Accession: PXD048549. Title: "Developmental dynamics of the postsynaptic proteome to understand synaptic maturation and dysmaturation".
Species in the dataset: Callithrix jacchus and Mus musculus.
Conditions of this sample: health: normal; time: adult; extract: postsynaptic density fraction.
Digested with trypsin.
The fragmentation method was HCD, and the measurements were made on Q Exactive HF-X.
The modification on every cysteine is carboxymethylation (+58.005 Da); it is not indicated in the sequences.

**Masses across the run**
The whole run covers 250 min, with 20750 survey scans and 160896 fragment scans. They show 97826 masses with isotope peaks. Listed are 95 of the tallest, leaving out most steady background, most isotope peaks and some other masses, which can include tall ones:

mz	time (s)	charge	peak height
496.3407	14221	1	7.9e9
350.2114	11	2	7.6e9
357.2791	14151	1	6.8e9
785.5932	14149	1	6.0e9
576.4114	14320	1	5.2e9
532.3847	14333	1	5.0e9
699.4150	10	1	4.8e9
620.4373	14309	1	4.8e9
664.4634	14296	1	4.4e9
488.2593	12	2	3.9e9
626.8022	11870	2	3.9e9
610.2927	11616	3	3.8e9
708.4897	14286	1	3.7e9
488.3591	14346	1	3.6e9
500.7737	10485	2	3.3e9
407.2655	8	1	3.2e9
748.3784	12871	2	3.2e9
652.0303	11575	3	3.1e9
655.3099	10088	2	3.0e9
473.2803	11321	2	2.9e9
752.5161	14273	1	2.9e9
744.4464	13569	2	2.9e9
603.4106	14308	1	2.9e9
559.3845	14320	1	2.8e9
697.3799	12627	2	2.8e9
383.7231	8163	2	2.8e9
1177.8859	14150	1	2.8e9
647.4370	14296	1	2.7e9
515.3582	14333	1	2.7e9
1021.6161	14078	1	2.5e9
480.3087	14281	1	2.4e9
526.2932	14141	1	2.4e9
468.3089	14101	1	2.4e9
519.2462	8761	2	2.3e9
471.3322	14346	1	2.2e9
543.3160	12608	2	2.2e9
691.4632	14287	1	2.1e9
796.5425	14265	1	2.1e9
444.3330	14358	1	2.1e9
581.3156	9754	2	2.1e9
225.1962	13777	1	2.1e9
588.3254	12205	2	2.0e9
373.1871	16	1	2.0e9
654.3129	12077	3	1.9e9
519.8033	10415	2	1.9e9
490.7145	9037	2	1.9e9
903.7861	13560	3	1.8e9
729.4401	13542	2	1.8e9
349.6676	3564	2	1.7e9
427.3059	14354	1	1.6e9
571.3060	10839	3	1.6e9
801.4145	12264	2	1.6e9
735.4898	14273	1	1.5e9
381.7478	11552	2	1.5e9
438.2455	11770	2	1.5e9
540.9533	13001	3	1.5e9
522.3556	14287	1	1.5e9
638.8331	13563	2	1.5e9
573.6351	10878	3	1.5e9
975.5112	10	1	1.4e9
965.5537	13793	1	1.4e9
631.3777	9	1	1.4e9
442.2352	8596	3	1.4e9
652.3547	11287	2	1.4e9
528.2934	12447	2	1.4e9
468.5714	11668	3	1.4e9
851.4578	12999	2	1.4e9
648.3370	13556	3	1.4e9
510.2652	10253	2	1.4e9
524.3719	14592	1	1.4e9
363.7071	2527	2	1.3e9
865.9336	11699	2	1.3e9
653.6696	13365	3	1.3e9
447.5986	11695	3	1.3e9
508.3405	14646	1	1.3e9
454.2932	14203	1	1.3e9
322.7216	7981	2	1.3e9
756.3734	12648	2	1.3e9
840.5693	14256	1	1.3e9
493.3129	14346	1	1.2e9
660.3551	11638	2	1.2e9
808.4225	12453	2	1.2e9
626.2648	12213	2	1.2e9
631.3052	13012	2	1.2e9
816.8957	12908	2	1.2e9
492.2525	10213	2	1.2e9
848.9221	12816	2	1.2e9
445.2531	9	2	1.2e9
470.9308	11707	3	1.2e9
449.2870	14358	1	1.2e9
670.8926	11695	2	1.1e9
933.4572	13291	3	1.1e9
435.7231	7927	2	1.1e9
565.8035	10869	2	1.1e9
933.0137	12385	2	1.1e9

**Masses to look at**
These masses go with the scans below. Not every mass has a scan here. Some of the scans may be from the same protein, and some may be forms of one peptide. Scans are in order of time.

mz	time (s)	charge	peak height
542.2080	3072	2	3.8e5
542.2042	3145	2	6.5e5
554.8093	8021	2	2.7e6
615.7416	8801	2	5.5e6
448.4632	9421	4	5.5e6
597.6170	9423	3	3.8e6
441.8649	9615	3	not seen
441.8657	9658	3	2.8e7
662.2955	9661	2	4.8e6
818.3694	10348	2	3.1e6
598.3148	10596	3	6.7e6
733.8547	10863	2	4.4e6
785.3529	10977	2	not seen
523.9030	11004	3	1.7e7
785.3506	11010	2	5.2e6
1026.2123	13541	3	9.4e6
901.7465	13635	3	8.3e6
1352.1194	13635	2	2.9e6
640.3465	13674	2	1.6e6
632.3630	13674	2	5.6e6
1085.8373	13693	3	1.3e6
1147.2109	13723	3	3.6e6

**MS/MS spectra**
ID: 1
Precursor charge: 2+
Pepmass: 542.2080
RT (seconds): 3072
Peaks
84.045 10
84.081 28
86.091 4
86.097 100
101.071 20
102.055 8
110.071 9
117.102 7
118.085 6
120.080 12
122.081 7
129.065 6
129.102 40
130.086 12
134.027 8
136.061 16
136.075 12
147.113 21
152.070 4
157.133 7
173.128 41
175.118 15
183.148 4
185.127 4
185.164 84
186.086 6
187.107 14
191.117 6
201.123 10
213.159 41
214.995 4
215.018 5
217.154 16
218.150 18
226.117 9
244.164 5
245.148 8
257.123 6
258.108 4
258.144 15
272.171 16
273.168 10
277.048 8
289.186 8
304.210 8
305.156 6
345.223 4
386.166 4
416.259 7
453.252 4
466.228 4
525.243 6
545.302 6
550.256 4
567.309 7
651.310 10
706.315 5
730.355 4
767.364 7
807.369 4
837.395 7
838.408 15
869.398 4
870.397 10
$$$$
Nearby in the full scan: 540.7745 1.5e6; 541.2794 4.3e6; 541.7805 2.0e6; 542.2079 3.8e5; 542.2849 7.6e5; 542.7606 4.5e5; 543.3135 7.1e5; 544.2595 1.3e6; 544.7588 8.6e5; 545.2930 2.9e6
What each peak is: 175.12: y1+ | 345.22: y3+ | 416.26: y4+ | 545.30: y5+ | 706.32: y6+ | 807.37: y7+ | 277.05: b2+ | 134.03: a1+ | 84.05: imm. E-H2O | 102.06: imm. E
Sequence: CDTCEAVAR [strong]
Protein: AP2-associated protein kinase 1 (AAK1, U3F0I0) (or a close relative)

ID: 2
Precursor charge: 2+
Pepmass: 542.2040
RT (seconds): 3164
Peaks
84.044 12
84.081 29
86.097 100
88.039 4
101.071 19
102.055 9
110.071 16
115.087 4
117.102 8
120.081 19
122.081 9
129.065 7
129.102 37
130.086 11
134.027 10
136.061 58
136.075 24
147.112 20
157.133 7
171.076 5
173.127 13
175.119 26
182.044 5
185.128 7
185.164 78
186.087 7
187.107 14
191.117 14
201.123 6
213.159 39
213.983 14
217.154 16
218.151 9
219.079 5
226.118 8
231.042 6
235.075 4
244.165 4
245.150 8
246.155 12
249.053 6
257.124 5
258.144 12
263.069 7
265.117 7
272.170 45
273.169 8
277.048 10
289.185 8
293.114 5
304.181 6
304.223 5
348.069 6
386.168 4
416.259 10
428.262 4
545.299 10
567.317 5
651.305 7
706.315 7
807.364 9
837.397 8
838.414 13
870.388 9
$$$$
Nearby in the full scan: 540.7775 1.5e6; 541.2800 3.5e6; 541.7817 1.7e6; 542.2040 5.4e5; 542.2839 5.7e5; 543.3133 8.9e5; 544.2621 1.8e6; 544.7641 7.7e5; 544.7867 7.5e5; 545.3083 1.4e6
The same precursor as scan 1, but 2 min later. The peaks in common include scan 1's b2+, y1+, y4+, y5+, y6+ and y7+.
What each peak is: 175.12: y1+ | 246.16: y2+ | 416.26: y4+ | 545.30: y5+ | 706.32: y6+ | 807.36: y7+ | 277.05: b2+ | 134.03: a1+ | 249.05: a2+ | 84.04: imm. E-H2O | 88.04: imm. D | 102.06: imm. E
Sequence: CDTCEAVAR [strong]
Protein: AP2-associated protein kinase 1 (AAK1, U3F0I0) (or a close relative)

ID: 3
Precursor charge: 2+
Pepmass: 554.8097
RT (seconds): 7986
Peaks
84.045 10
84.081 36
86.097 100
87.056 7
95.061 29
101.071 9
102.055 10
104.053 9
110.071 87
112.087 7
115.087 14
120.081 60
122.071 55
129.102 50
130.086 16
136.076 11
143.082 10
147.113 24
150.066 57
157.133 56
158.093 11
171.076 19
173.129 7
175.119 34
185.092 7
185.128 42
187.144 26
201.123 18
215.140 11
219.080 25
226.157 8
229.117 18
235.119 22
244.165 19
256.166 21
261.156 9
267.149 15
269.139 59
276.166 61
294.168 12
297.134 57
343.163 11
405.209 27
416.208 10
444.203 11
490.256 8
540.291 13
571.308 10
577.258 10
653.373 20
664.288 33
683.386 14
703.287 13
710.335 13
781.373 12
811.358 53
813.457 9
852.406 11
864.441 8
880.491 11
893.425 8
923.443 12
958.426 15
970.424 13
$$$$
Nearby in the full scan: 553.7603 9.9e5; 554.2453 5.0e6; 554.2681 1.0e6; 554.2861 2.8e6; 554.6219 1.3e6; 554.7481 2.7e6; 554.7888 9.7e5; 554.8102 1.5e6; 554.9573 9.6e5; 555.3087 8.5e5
What each peak is: 175.12: y1+ | 540.29: y4+ | 653.37: y5+ | 229.12: b2+ | 343.16: b3+ | 158.09: y1-NH3+ | 201.12: a2+ | 84.05: imm. E-H2O | 86.10: imm. L/I | 87.06: imm. N | 102.06: imm. E | 110.07: imm. H | 112.09: imm. R-NH3
Sequence: VENILLHDR [very strong]
Protein: AP2-associated protein kinase 1 (AAK1, U3F0I0)

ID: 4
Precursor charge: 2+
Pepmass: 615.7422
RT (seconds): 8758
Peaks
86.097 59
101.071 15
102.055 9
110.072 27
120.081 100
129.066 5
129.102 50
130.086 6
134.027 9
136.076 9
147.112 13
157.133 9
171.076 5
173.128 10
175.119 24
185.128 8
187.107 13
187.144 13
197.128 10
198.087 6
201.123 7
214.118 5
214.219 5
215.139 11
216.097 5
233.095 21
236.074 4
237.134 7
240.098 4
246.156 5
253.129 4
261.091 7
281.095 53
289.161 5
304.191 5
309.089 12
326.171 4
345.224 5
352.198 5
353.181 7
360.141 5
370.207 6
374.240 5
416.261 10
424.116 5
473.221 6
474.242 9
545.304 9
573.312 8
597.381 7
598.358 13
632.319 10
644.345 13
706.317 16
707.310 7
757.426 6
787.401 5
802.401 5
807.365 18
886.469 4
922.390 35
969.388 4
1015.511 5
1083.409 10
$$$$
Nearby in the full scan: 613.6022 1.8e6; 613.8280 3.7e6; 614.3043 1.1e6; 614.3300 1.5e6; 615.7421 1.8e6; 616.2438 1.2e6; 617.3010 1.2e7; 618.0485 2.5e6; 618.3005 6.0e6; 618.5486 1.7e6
Against scan 1, the neutral mass is about 147.07 Da heavier. Recurring here: that scan's y1+, y3+, y4+, y5+, y6+ and y7+. Shifted by that mass: that scan's b2+ to 424.12 (b3+ here).
What each peak is: 175.12: y1+ | 246.16: y2+ | 345.22: y3+ | 416.26: y4+ | 545.30: y5+ | 706.32: y6+ | 807.37: y7+ | 922.39: y8+ | 1083.41: y9+ | 309.09: b2+ | 424.12: b3+ | 281.10: a2+ | 102.06: imm. E | 120.08: imm. F
Sequence: FCDTCEAVAR [very strong]
Protein: AP2-associated protein kinase 1 (AAK1, U3F0I0) (or a close relative)

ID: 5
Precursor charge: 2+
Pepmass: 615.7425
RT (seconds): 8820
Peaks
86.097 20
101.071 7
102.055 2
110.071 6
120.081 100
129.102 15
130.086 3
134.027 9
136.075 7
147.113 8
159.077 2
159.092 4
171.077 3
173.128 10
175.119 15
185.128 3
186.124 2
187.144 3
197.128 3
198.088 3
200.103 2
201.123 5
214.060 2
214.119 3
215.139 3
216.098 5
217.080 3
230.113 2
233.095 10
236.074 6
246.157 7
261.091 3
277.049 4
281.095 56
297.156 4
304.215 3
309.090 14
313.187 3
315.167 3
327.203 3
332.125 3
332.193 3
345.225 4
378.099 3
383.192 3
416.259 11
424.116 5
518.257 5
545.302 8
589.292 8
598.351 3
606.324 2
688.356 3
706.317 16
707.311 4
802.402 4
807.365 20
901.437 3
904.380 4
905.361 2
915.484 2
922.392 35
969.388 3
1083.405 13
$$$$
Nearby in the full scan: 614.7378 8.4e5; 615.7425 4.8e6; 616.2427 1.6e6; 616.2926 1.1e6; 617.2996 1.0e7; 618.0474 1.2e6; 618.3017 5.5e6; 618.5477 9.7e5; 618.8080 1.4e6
The same precursor as scan 4. Recurring here: that scan's y2+, y3+, y4+, y5+, y6+, y7+, y8+ and y9+.
What each peak is: 175.12: y1+ | 246.16: y2+ | 345.23: y3+ | 416.26: y4+ | 545.30: y5+ | 706.32: y6+ | 807.37: y7+ | 922.39: y8+ | 1083.41: y9+ | 309.09: b2+ | 424.12: b3+ | 904.38: y8-H2O+ | 905.36: y8-NH3+ | 281.10: a2+ | 217.08: internal DT | 277.05: internal CD | 378.10: internal CDT | 102.06: imm. E | 120.08: imm. F
Sequence: FCDTCEAVAR [very strong]
Protein: AP2-associated protein kinase 1 (AAK1, U3F0I0) (or a close relative)

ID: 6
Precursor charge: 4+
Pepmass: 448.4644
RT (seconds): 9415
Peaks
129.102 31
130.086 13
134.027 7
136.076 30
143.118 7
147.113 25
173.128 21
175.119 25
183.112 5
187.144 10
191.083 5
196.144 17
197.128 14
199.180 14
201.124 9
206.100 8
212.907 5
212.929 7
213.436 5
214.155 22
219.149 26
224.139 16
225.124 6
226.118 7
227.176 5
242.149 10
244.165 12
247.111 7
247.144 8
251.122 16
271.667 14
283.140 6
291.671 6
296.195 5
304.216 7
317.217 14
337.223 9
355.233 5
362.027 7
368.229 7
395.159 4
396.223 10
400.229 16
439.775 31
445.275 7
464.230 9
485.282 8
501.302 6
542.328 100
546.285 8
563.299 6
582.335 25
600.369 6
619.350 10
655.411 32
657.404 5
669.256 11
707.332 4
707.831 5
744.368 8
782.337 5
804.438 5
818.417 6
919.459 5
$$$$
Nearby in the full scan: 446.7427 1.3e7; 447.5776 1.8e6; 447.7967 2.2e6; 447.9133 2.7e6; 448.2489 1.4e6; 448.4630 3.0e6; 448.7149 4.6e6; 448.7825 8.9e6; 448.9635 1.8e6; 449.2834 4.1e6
What each peak is: 175.12: y1+ | 464.23: y3+ | 563.30: y4+ | 804.44: y6+ | 919.46: y7+ | 707.33: y11++ | 251.12: a2+ | 707.83: y11++ M+1
Sequence: MFVNNEHDLQVCKR [strong]
Protein: AP2-associated protein kinase 1 (AAK1, U3F0I0)

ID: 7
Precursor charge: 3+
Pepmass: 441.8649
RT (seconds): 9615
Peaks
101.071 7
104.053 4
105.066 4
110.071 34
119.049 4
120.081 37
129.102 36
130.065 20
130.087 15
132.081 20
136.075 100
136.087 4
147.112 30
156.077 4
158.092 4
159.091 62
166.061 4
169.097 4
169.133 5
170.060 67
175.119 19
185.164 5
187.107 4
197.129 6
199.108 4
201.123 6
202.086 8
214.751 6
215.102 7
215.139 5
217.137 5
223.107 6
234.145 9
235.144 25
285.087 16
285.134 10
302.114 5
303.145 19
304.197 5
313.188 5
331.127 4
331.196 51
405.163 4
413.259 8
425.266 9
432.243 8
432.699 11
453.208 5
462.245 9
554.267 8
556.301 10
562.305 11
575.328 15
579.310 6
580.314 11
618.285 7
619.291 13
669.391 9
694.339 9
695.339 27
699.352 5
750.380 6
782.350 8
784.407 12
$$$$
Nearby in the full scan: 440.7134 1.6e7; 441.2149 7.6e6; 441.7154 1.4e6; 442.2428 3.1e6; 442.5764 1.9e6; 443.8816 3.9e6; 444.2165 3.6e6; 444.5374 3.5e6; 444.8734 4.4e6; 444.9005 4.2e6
What each peak is: 175.12: y1+ | 562.31: y4+ | 699.35: y5+ | 158.09: y1-NH3+ | 223.11: a2+ | 331.13: internal SQD | 101.07: imm. Q | 104.05: imm. M | 110.07: imm. H | 136.08: imm. Y
Sequence: YSQDMHCLIR [strong]
Protein: AP2-associated protein kinase 1 (AAK1, U3F0I0)
Likely co-fragmented peptide: WDFTPSK (2+), giving 147.11: y1+ | 234.15: y2+ | 302.11: b2+ | 331.20: y3+ | 432.24: y4+ | 579.31: y5+ | 694.34: y6+

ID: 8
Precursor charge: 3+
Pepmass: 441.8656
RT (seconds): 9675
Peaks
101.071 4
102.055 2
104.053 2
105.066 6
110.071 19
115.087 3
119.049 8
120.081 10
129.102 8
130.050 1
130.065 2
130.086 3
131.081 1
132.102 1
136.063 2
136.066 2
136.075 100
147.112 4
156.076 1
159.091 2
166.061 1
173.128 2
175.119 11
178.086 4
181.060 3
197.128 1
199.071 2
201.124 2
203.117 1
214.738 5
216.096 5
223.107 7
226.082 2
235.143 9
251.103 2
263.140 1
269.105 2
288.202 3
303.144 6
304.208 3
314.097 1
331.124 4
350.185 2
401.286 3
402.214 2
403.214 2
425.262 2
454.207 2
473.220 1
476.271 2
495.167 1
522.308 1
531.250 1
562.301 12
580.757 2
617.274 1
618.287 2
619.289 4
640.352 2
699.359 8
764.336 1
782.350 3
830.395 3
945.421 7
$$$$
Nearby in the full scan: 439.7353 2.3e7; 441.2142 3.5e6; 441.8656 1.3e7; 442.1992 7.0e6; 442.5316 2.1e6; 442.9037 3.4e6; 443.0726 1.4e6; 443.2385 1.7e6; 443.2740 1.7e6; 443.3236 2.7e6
The same precursor as scan 7. Shared peaks include scan 7's y1+, y4+ and y5+.
What each peak is: 175.12: y1+ | 288.20: y2+ | 401.29: y3+ | 562.30: y4+ | 699.36: y5+ | 350.19: y5++ | 830.40: y6+ | 945.42: y7+ | 473.22: y7++ | 580.76: y9++ | 251.10: b2+ | 223.11: a2+ | 216.10: internal SQ | 269.11: internal MH | 331.12: internal SQD | 101.07: imm. Q | 104.05: imm. M | 110.07: imm. H | 136.08: imm. Y
Sequence: YSQDMHCLIR [very strong]
Protein: AP2-associated protein kinase 1 (AAK1, U3F0I0)

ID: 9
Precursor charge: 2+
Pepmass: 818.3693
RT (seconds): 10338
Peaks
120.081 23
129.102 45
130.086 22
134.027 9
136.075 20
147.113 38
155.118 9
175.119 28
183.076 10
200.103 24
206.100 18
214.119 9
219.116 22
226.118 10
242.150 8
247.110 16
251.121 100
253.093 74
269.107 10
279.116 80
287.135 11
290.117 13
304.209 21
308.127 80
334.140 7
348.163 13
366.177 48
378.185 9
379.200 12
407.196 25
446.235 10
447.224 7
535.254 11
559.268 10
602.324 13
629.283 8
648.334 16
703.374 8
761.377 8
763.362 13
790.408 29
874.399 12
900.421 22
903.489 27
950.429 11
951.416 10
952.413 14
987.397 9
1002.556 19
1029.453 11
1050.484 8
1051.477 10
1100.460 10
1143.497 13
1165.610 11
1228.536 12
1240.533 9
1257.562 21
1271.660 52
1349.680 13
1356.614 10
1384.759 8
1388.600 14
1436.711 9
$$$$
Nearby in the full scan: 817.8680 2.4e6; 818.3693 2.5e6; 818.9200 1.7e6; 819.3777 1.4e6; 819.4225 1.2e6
What each peak is: 147.11: y1+ | 308.13: y2+ | 407.20: y3+ | 535.25: y4+ | 648.33: y5+ | 763.36: y6+ | 900.42: y7+ | 1029.45: y8+ | 1143.50: y9+ | 1257.56: y10+ | 629.28: y10++ | 1356.61: y11+ | 279.12: b2+ | 378.19: b3+ | 987.40: b8+ | 1228.54: b10+ | 129.10: y1-H2O+ | 130.09: y1-NH3+ | 290.12: y2-H2O+ | 1240.53: y10-NH3+ | 251.12: a2+ | 214.12: internal VN | 242.15: internal LQ | 253.09: internal HD | 366.18: internal HDL | 120.08: imm. F
Sequence: MFVNNEHDLQVCK selected as M+1 [very strong]
Protein: AP2-associated protein kinase 1 (AAK1, U3F0I0)

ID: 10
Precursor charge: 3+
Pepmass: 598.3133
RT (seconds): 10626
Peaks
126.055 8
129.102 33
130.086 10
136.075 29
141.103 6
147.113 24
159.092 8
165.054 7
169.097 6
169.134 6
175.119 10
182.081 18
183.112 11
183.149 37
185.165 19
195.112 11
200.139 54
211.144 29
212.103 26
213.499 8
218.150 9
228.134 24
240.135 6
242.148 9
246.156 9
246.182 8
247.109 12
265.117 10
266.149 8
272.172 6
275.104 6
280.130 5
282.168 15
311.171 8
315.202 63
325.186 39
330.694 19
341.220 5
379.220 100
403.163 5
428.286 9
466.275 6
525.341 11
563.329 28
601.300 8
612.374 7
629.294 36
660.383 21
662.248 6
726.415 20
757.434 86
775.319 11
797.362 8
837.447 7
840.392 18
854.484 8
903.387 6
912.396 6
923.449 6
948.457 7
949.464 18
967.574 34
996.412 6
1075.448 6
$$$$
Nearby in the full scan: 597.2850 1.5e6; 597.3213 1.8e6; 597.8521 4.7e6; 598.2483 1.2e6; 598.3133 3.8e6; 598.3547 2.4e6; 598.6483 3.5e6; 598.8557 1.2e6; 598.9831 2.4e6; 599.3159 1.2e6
What each peak is: 147.11: y1+ | 218.15: y2+ | 315.20: y3+ | 428.29: y4+ | 525.34: y5+ | 612.37: y6+ | 726.42: y7+ | 854.48: y8+ | 629.29: b5+ | 840.39: b7+ | 129.10: y1-H2O+ | 130.09: y1-NH3+ | 200.14: y2-H2O+ | 837.45: y8-NH3+ | 240.14: b2-H2O+ | 601.30: a5+ | 311.17: internal PNV
Sequence: KECPIPNVQNSPIPAK [very strong]
Protein: AP2-associated protein kinase 1 (AAK1, U3F0I0)
Likely co-fragmented peptide: NLPLPPPPPPR (2+), giving 175.12: y1+ | 228.13: b2+ | 272.17: y2+ | 325.19: b3+ | 466.28: y4+ | 563.33: y5+ | 660.38: y6+ | 757.43: y7+ | 967.57: y9+

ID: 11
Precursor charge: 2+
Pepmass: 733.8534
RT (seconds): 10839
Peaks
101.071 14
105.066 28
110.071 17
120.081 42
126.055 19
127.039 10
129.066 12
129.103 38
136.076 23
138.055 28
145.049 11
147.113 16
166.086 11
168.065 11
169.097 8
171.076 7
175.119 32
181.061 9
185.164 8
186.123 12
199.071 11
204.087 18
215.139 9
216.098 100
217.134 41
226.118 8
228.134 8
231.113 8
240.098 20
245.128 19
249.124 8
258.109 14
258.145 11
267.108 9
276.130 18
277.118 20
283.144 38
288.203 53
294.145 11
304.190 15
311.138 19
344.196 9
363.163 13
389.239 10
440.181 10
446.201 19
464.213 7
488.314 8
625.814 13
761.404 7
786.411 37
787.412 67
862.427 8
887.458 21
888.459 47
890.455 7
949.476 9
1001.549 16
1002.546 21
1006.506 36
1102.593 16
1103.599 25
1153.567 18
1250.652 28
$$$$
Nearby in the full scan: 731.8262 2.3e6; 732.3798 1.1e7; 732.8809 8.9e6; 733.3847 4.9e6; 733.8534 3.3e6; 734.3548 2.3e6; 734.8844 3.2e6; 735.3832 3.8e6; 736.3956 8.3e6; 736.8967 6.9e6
What each peak is: 147.11: y1+ | 389.24: y3+ | 488.31: y4+ | 761.40: y7+ | 949.48: y9+ | 1006.51: y10+ | 1153.57: y11+ | 625.81: y12++ | 129.10: y1-H2O+ | 258.15: y2-H2O+ | 199.07: b2-H2O+ | 120.08: imm. F
Sequence: TDPFGSTSDAVIEK [strong]
Protein: AP2-associated protein kinase 1 (AAK1, U3F0I0)
Likely co-fragmented peptide: SQFTITPGSEQIR (2+), giving 175.12: y1+ | 216.10: b2+ | 288.20: y2+ | 363.16: b3+ | 464.21: b4+ | 786.41: y7+ | 887.46: y8+

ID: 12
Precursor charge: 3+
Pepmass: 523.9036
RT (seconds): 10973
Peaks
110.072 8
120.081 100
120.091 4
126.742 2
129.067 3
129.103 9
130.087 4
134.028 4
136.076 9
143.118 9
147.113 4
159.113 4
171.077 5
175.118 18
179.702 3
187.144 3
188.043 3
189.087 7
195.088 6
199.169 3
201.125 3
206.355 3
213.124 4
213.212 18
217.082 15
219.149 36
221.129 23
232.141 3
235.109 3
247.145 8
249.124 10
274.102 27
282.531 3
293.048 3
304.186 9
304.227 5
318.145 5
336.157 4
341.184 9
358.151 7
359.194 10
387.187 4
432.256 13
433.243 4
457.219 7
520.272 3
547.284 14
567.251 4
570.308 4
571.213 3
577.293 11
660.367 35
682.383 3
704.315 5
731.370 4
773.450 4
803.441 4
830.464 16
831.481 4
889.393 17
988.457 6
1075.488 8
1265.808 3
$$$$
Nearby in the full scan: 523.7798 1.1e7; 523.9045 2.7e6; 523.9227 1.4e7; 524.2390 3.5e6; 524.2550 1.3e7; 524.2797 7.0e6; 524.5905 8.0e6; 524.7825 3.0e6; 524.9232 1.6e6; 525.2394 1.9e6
What each peak is: 147.11: y1+ | 433.24: y4+ | 520.27: y5+ | 577.29: y6+ | 195.09: b2+ | 358.15: b3+ | 457.22: b4+ | 570.31: b5+ | 129.10: y1-H2O+ | 130.09: y1-NH3+ | 110.07: imm. H | 120.08: imm. F | 136.08: imm. Y
Sequence: GHYVLCDFGSATNK [very strong]
Protein: AP2-associated protein kinase 1 (AAK1, U3F0I0)

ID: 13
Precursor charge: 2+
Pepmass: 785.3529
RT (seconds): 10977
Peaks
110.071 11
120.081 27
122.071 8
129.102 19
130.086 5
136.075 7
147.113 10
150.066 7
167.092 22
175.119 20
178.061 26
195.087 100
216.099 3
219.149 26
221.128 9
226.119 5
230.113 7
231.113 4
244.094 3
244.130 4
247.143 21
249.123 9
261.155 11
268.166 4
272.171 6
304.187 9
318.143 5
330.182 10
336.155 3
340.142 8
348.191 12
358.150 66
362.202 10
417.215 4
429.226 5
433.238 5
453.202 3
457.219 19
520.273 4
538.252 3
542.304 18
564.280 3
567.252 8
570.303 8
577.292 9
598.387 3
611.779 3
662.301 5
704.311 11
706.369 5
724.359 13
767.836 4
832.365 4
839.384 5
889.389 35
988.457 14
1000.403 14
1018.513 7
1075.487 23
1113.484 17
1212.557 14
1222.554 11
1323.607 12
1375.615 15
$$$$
The same neutral mass as scan 12, in a different charge state and at about the same time. Recurring here: scan 12's b2+, b3+, b4+, b5+, y1+, y4+, y5+ and y6+.
What each peak is: 147.11: y1+ | 261.16: y2+ | 362.20: y3+ | 433.24: y4+ | 520.27: y5+ | 577.29: y6+ | 724.36: y7+ | 839.38: y8+ | 1000.40: y9+ | 1113.48: y10+ | 1212.56: y11+ | 1375.62: y12+ | 195.09: b2+ | 358.15: b3+ | 457.22: b4+ | 570.30: b5+ | 129.10: y1-H2O+ | 130.09: y1-NH3+ | 244.13: y2-NH3+ | 340.14: b3-H2O+ | 167.09: a2+ | 429.23: a4+ | 542.30: a5+ | 216.10: internal TN | 110.07: imm. H | 120.08: imm. F | 136.08: imm. Y
Sequence: GHYVLCDFGSATNK [very strong]
Protein: AP2-associated protein kinase 1 (AAK1, U3F0I0)
Likely co-fragmented peptide: VFTFSVGQHNYDR (2+), giving 175.12: y1+ | 247.14: b2+ | 348.19: b3+ | 567.25: y4+ | 704.31: y5+ | 832.37: y6+ | 889.39: y7+ | 988.46: y8+ | 1075.49: y9+ | 1222.55: y10+ | 1323.61: y11+

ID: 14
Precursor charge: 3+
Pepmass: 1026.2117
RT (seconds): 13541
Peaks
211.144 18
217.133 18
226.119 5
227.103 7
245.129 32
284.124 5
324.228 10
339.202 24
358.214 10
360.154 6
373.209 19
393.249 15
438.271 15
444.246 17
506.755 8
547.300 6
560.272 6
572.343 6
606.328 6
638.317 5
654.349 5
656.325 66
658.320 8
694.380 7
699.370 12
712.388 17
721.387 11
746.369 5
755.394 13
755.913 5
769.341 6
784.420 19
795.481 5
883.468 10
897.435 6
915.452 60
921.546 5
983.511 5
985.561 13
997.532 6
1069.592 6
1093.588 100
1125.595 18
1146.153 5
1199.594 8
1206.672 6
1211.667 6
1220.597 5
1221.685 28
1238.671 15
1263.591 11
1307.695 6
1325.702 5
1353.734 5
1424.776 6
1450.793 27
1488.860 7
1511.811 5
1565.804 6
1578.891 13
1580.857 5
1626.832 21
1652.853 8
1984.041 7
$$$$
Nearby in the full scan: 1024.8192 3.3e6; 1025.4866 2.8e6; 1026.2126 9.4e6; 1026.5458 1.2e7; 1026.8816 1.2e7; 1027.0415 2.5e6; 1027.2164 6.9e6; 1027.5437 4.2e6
What each peak is: 373.21: y3+ | 444.25: y4+ | 656.33: y6+ | 755.39: y7+ | 1093.59: y10+ | 547.30: y10++ | 1206.67: y11+ | 1353.73: y12+ | 1450.79: y13+ | 1565.80: y14+ | 1652.85: y15+ | 658.32: b7+ | 915.45: b10+ | 506.76: b11++ | 1125.60: b12+ | 1238.67: b13+ | 1325.70: b14+ | 1424.78: b15+ | 1511.81: b16+ | 1626.83: b17+ | 1984.04: b20+ | 638.32: y6-H2O+ | 226.12: b3-NH3+ | 897.44: b10-H2O+ | 1307.70: b14-H2O+ | 654.35: b14-H2O++ | 983.51: b20-H2O++ | 211.14: internal LP | 217.13: internal PF-CO | 227.10: internal PE | 245.13: internal PF | 284.12: internal PDA | 324.23: internal LPL | 339.20: internal PLQ | 358.21: internal PFI | 360.15: internal DPF | 438.27: internal PLQV
Sequence: KGGQTADSGLPLLSVSDPFIPLQVPDAPEK [very strong]
Protein: AP2-associated protein kinase 1 (AAK1, U3F0I0)

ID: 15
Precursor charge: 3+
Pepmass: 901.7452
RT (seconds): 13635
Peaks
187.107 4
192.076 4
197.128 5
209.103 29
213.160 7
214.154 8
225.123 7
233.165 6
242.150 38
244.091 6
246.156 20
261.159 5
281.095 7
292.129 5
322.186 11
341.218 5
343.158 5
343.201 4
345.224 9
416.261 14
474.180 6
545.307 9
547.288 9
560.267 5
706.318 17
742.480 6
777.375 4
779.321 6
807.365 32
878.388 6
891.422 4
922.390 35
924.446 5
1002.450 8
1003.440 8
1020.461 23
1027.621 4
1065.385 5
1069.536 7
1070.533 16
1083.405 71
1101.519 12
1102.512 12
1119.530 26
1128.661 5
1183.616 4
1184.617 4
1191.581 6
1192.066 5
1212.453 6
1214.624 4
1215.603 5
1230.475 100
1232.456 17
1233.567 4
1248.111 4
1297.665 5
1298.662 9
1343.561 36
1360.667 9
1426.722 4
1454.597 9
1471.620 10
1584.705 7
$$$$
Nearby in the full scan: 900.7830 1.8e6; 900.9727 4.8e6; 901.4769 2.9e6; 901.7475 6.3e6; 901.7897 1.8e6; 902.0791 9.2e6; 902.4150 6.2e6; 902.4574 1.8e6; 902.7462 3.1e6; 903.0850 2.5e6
Against scan 5, the neutral mass is about 1472.74 Da heavier. Shared peaks include that scan's y2+, y3+, y4+, y5+, y6+, y7+, y8+ and y9+.
What each peak is: 246.16: y2+ | 345.22: y3+ | 416.26: y4+ | 545.31: y5+ | 706.32: y6+ | 807.37: y7+ | 922.39: y8+ | 1083.41: y9+ | 1230.48: y10+ | 1343.56: y11+ | 1471.62: y12+ | 1584.71: y13+ | 242.15: b2+ | 343.20: b3+ | 547.29: b5+ | 777.38: b7+ | 891.42: b8+ | 1020.46: b9+ | 1119.53: b10+ | 1360.67: b12+ | 1065.39: y9-H2O+ | 1212.45: y10-H2O+ | 1454.60: y12-NH3+ | 225.12: b2-NH3+ | 1002.45: b9-H2O+ | 1003.44: b9-NH3+ | 1101.52: b10-H2O+ | 1102.51: b10-NH3+ | 214.15: a2+ | 213.16: internal VL | 233.17: internal IF-CO | 244.09: internal EN | 261.16: internal IF | 341.22: internal VLQ | 343.16: internal NEV | 474.18: internal TENE
Sequence: LQTGFTENEVLQIFCDTCEAVAR [very strong]
Protein: AP2-associated protein kinase 1 (AAK1, U3F0I0)

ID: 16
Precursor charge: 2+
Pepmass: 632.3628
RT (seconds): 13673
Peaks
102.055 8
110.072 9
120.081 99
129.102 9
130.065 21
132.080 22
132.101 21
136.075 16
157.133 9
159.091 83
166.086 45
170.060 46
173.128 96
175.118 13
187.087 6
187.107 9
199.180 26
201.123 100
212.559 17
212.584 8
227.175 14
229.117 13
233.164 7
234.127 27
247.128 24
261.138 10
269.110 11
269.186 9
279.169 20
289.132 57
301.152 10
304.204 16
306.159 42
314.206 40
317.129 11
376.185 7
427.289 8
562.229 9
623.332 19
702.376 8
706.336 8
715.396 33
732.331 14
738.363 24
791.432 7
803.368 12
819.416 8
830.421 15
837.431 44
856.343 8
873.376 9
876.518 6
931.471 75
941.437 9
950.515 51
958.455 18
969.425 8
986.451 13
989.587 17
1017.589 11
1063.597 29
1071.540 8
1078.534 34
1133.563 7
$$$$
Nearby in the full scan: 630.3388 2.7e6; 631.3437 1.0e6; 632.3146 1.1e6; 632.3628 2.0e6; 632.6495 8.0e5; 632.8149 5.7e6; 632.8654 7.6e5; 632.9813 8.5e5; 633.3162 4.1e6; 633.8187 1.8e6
What each peak is: 132.10: y1+ | 247.13: y2+ | 738.36: y6+ | 837.43: y7+ | 950.52: y8+ | 1063.60: y9+ | 201.12: b2+ | 314.21: b3+ | 427.29: b4+ | 791.43: b7+ | 1017.59: b9+ | 229.12: y2-H2O+ | 819.42: y7-H2O+ | 173.13: a2+
Sequence: SLLLVDQLIDL, carrying a sodium ion in place of a proton (+21.982 Da) at an undetermined site [strong]
Protein: AP2-associated protein kinase 1 (AAK1, U3F0I0)

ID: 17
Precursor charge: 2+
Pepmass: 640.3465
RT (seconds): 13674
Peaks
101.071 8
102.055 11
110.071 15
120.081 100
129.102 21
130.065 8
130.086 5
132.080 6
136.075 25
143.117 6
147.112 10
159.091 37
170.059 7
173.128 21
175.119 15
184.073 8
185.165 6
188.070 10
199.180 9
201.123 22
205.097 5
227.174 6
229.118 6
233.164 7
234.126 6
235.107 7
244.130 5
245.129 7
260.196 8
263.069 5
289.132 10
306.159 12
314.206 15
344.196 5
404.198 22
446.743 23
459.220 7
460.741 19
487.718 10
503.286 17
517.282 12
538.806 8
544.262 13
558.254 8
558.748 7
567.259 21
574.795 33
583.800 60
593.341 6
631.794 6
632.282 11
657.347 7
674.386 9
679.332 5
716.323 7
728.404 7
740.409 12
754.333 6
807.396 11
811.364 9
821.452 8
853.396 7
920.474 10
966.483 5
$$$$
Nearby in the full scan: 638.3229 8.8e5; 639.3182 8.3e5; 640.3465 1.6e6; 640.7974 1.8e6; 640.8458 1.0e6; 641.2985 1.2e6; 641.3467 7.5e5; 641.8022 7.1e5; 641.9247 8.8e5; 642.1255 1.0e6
What each peak is: 754.33: y6+ | 853.40: y7+ | 966.48: y8+ | 201.12: b2+ | 314.21: b3+ | 679.33: b6+ | 807.40: b7+ | 920.47: b8+ | 229.12: y2-H2O+ | 173.13: a2+ | 101.07: imm. Q
Sequence: SLLLVDQLIDL, carrying a calcium ion in place of two protons (+37.947 Da) at an undetermined site [weak]
Protein: AP2-associated protein kinase 1 (AAK1, U3F0I0), if the peptide is right

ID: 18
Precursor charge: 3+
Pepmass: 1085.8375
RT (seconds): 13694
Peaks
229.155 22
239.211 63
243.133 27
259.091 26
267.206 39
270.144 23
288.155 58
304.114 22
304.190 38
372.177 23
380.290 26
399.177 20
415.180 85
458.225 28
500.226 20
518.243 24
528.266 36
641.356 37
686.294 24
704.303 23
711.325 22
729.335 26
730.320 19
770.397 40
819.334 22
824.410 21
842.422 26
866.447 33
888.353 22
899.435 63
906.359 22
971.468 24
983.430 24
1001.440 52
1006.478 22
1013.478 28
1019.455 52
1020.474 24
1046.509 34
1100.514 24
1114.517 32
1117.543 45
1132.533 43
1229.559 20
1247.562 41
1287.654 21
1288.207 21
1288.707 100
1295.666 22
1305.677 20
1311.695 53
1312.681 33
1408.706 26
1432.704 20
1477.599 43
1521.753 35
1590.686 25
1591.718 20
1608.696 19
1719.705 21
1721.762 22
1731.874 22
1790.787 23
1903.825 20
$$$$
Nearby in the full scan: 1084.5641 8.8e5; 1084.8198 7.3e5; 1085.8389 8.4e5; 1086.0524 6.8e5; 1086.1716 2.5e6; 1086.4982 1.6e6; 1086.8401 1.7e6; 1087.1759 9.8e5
What each peak is: 288.16: y3+ | 304.11: b3+ | 518.24: b5+ | 704.30: b7+ | 819.33: b8+ | 906.36: b9+ | 1019.46: b10+ | 1132.53: b11+ | 1247.56: b12+ | 1608.70: b15+ | 1721.76: b16+ | 270.14: y3-H2O+ | 1117.54: y10-H2O+ | 500.23: b5-H2O+ | 686.29: b7-H2O+ | 888.35: b9-H2O+ | 1001.44: b10-H2O+ | 1114.52: b11-H2O+ | 1229.56: b12-H2O+ | 1477.60: b14-H2O+ | 1590.69: b15-H2O+ | 1790.79: b17-H2O+ | 372.18: internal LEE | 415.18: internal PTTD | 528.27: internal PTTDL
Sequence: TDSLTGEDSLLDCSLLSNPTTDLLEEFAPT [strong]
Protein: AP2-associated protein kinase 1 (AAK1, U3F0I0)

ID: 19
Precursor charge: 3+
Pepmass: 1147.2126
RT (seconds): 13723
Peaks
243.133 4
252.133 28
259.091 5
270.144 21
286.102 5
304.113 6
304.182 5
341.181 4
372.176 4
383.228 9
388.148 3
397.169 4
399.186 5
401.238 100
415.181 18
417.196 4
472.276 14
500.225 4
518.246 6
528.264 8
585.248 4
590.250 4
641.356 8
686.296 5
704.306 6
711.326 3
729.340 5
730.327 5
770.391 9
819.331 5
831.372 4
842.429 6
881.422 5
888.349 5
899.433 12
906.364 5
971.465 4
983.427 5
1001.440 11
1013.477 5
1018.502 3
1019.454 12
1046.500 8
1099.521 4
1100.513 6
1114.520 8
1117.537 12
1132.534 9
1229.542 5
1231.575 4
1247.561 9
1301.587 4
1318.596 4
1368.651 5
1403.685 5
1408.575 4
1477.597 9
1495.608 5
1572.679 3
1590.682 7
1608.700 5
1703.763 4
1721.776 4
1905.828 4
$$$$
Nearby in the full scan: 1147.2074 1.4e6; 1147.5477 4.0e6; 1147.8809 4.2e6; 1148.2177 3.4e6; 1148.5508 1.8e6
Compared with scan 18, the neutral mass is about 184.13 Da heavier. Recurring here: that scan's b7+, b8+, b9+, b10+, b11+, b12+, b15+ and b16+. Shifted by that mass: scan 18's y3+ to 472.28 (y5+ here).
What each peak is: 304.18: y3+ | 401.24: y4+ | 472.28: y5+ | 304.11: b3+ | 417.20: b4+ | 518.25: b5+ | 704.31: b7+ | 819.33: b8+ | 906.36: b9+ | 1019.45: b10+ | 1132.53: b11+ | 1247.56: b12+ | 1408.58: b13+ | 1495.61: b14+ | 1608.70: b15+ | 1721.78: b16+ | 383.23: y4-H2O+ | 286.10: b3-H2O+ | 399.19: b4-H2O+ | 686.30: b7-H2O+ | 888.35: b9-H2O+ | 1001.44: b10-H2O+ | 1114.52: b11-H2O+ | 1229.54: b12-H2O+ | 1477.60: b14-H2O+ | 1590.68: b15-H2O+ | 1703.76: b16-H2O+ | 1905.83: b18-NH3+ | 243.13: internal LE | 252.13: internal APT-H2O | 259.09: internal EE | 270.14: internal APT | 341.18: internal APTA | 372.18: internal LEE | 415.18: internal PTTD | 528.26: internal PTTDL
Sequence: TDSLTGEDSLLDCSLLSNPTTDLLEEFAPTAI [very strong]
Protein: AP2-associated protein kinase 1 (AAK1, U3F0I0)

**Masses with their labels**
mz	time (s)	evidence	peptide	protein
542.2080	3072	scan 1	CDTCEAVAR	AAK1 (or a close relative)
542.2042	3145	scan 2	CDTCEAVAR	AAK1 (or a close relative)
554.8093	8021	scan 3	VENILLHDR	AAK1
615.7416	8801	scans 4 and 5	FCDTCEAVAR	AAK1 (or a close relative)
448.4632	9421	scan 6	MFVNNEHDLQVCKR	AAK1
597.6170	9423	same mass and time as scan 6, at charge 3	MFVNNEHDLQVCKR	AAK1
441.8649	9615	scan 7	YSQDMHCLIR	AAK1
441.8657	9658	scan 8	YSQDMHCLIR	AAK1
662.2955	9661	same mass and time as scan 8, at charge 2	YSQDMHCLIR	AAK1
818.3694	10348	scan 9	MFVNNEHDLQVCK selected as M+1	AAK1
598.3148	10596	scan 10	KECPIPNVQNSPIPAK	AAK1
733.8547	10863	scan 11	TDPFGSTSDAVIEK	AAK1
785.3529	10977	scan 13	GHYVLCDFGSATNK	AAK1
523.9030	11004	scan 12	GHYVLCDFGSATNK	AAK1
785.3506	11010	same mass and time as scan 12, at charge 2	GHYVLCDFGSATNK	AAK1
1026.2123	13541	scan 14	KGGQTADSGLPLLSVSDPFIPLQVPDAPEK	AAK1
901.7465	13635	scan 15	LQTGFTENEVLQIFCDTCEAVAR	AAK1
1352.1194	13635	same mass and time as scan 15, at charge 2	LQTGFTENEVLQIFCDTCEAVAR	AAK1
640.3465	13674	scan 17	SLLLVDQLIDL + a calcium ion in place of two protons (+37.947 Da) (site open) (only a guess)	AAK1, if the peptide is right
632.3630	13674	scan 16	SLLLVDQLIDL with a sodium ion in place of a proton (+21.982 Da); the site is not settled	AAK1
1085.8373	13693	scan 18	TDSLTGEDSLLDCSLLSNPTTDLLEEFAPT	AAK1
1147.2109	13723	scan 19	TDSLTGEDSLLDCSLLSNPTTDLLEEFAPTAI	AAK1

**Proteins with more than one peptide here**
- Scans 1, 2, 3, 4, 5, 6, 7, 8, 9, 10, 11, 12, 13, 14, 15, 16, 18 and 19: 14 peptides of AP2-associated protein kinase 1 (AAK1, U3F0I0). These scans cover residues 76-89, 142-164, 179-201, 282-291, 317-332, 764-793, 814-827, 859-890 and 954-964 of its 964 residues. 2 of the peptides could also come from a close relative. Scan 17 may belong here too.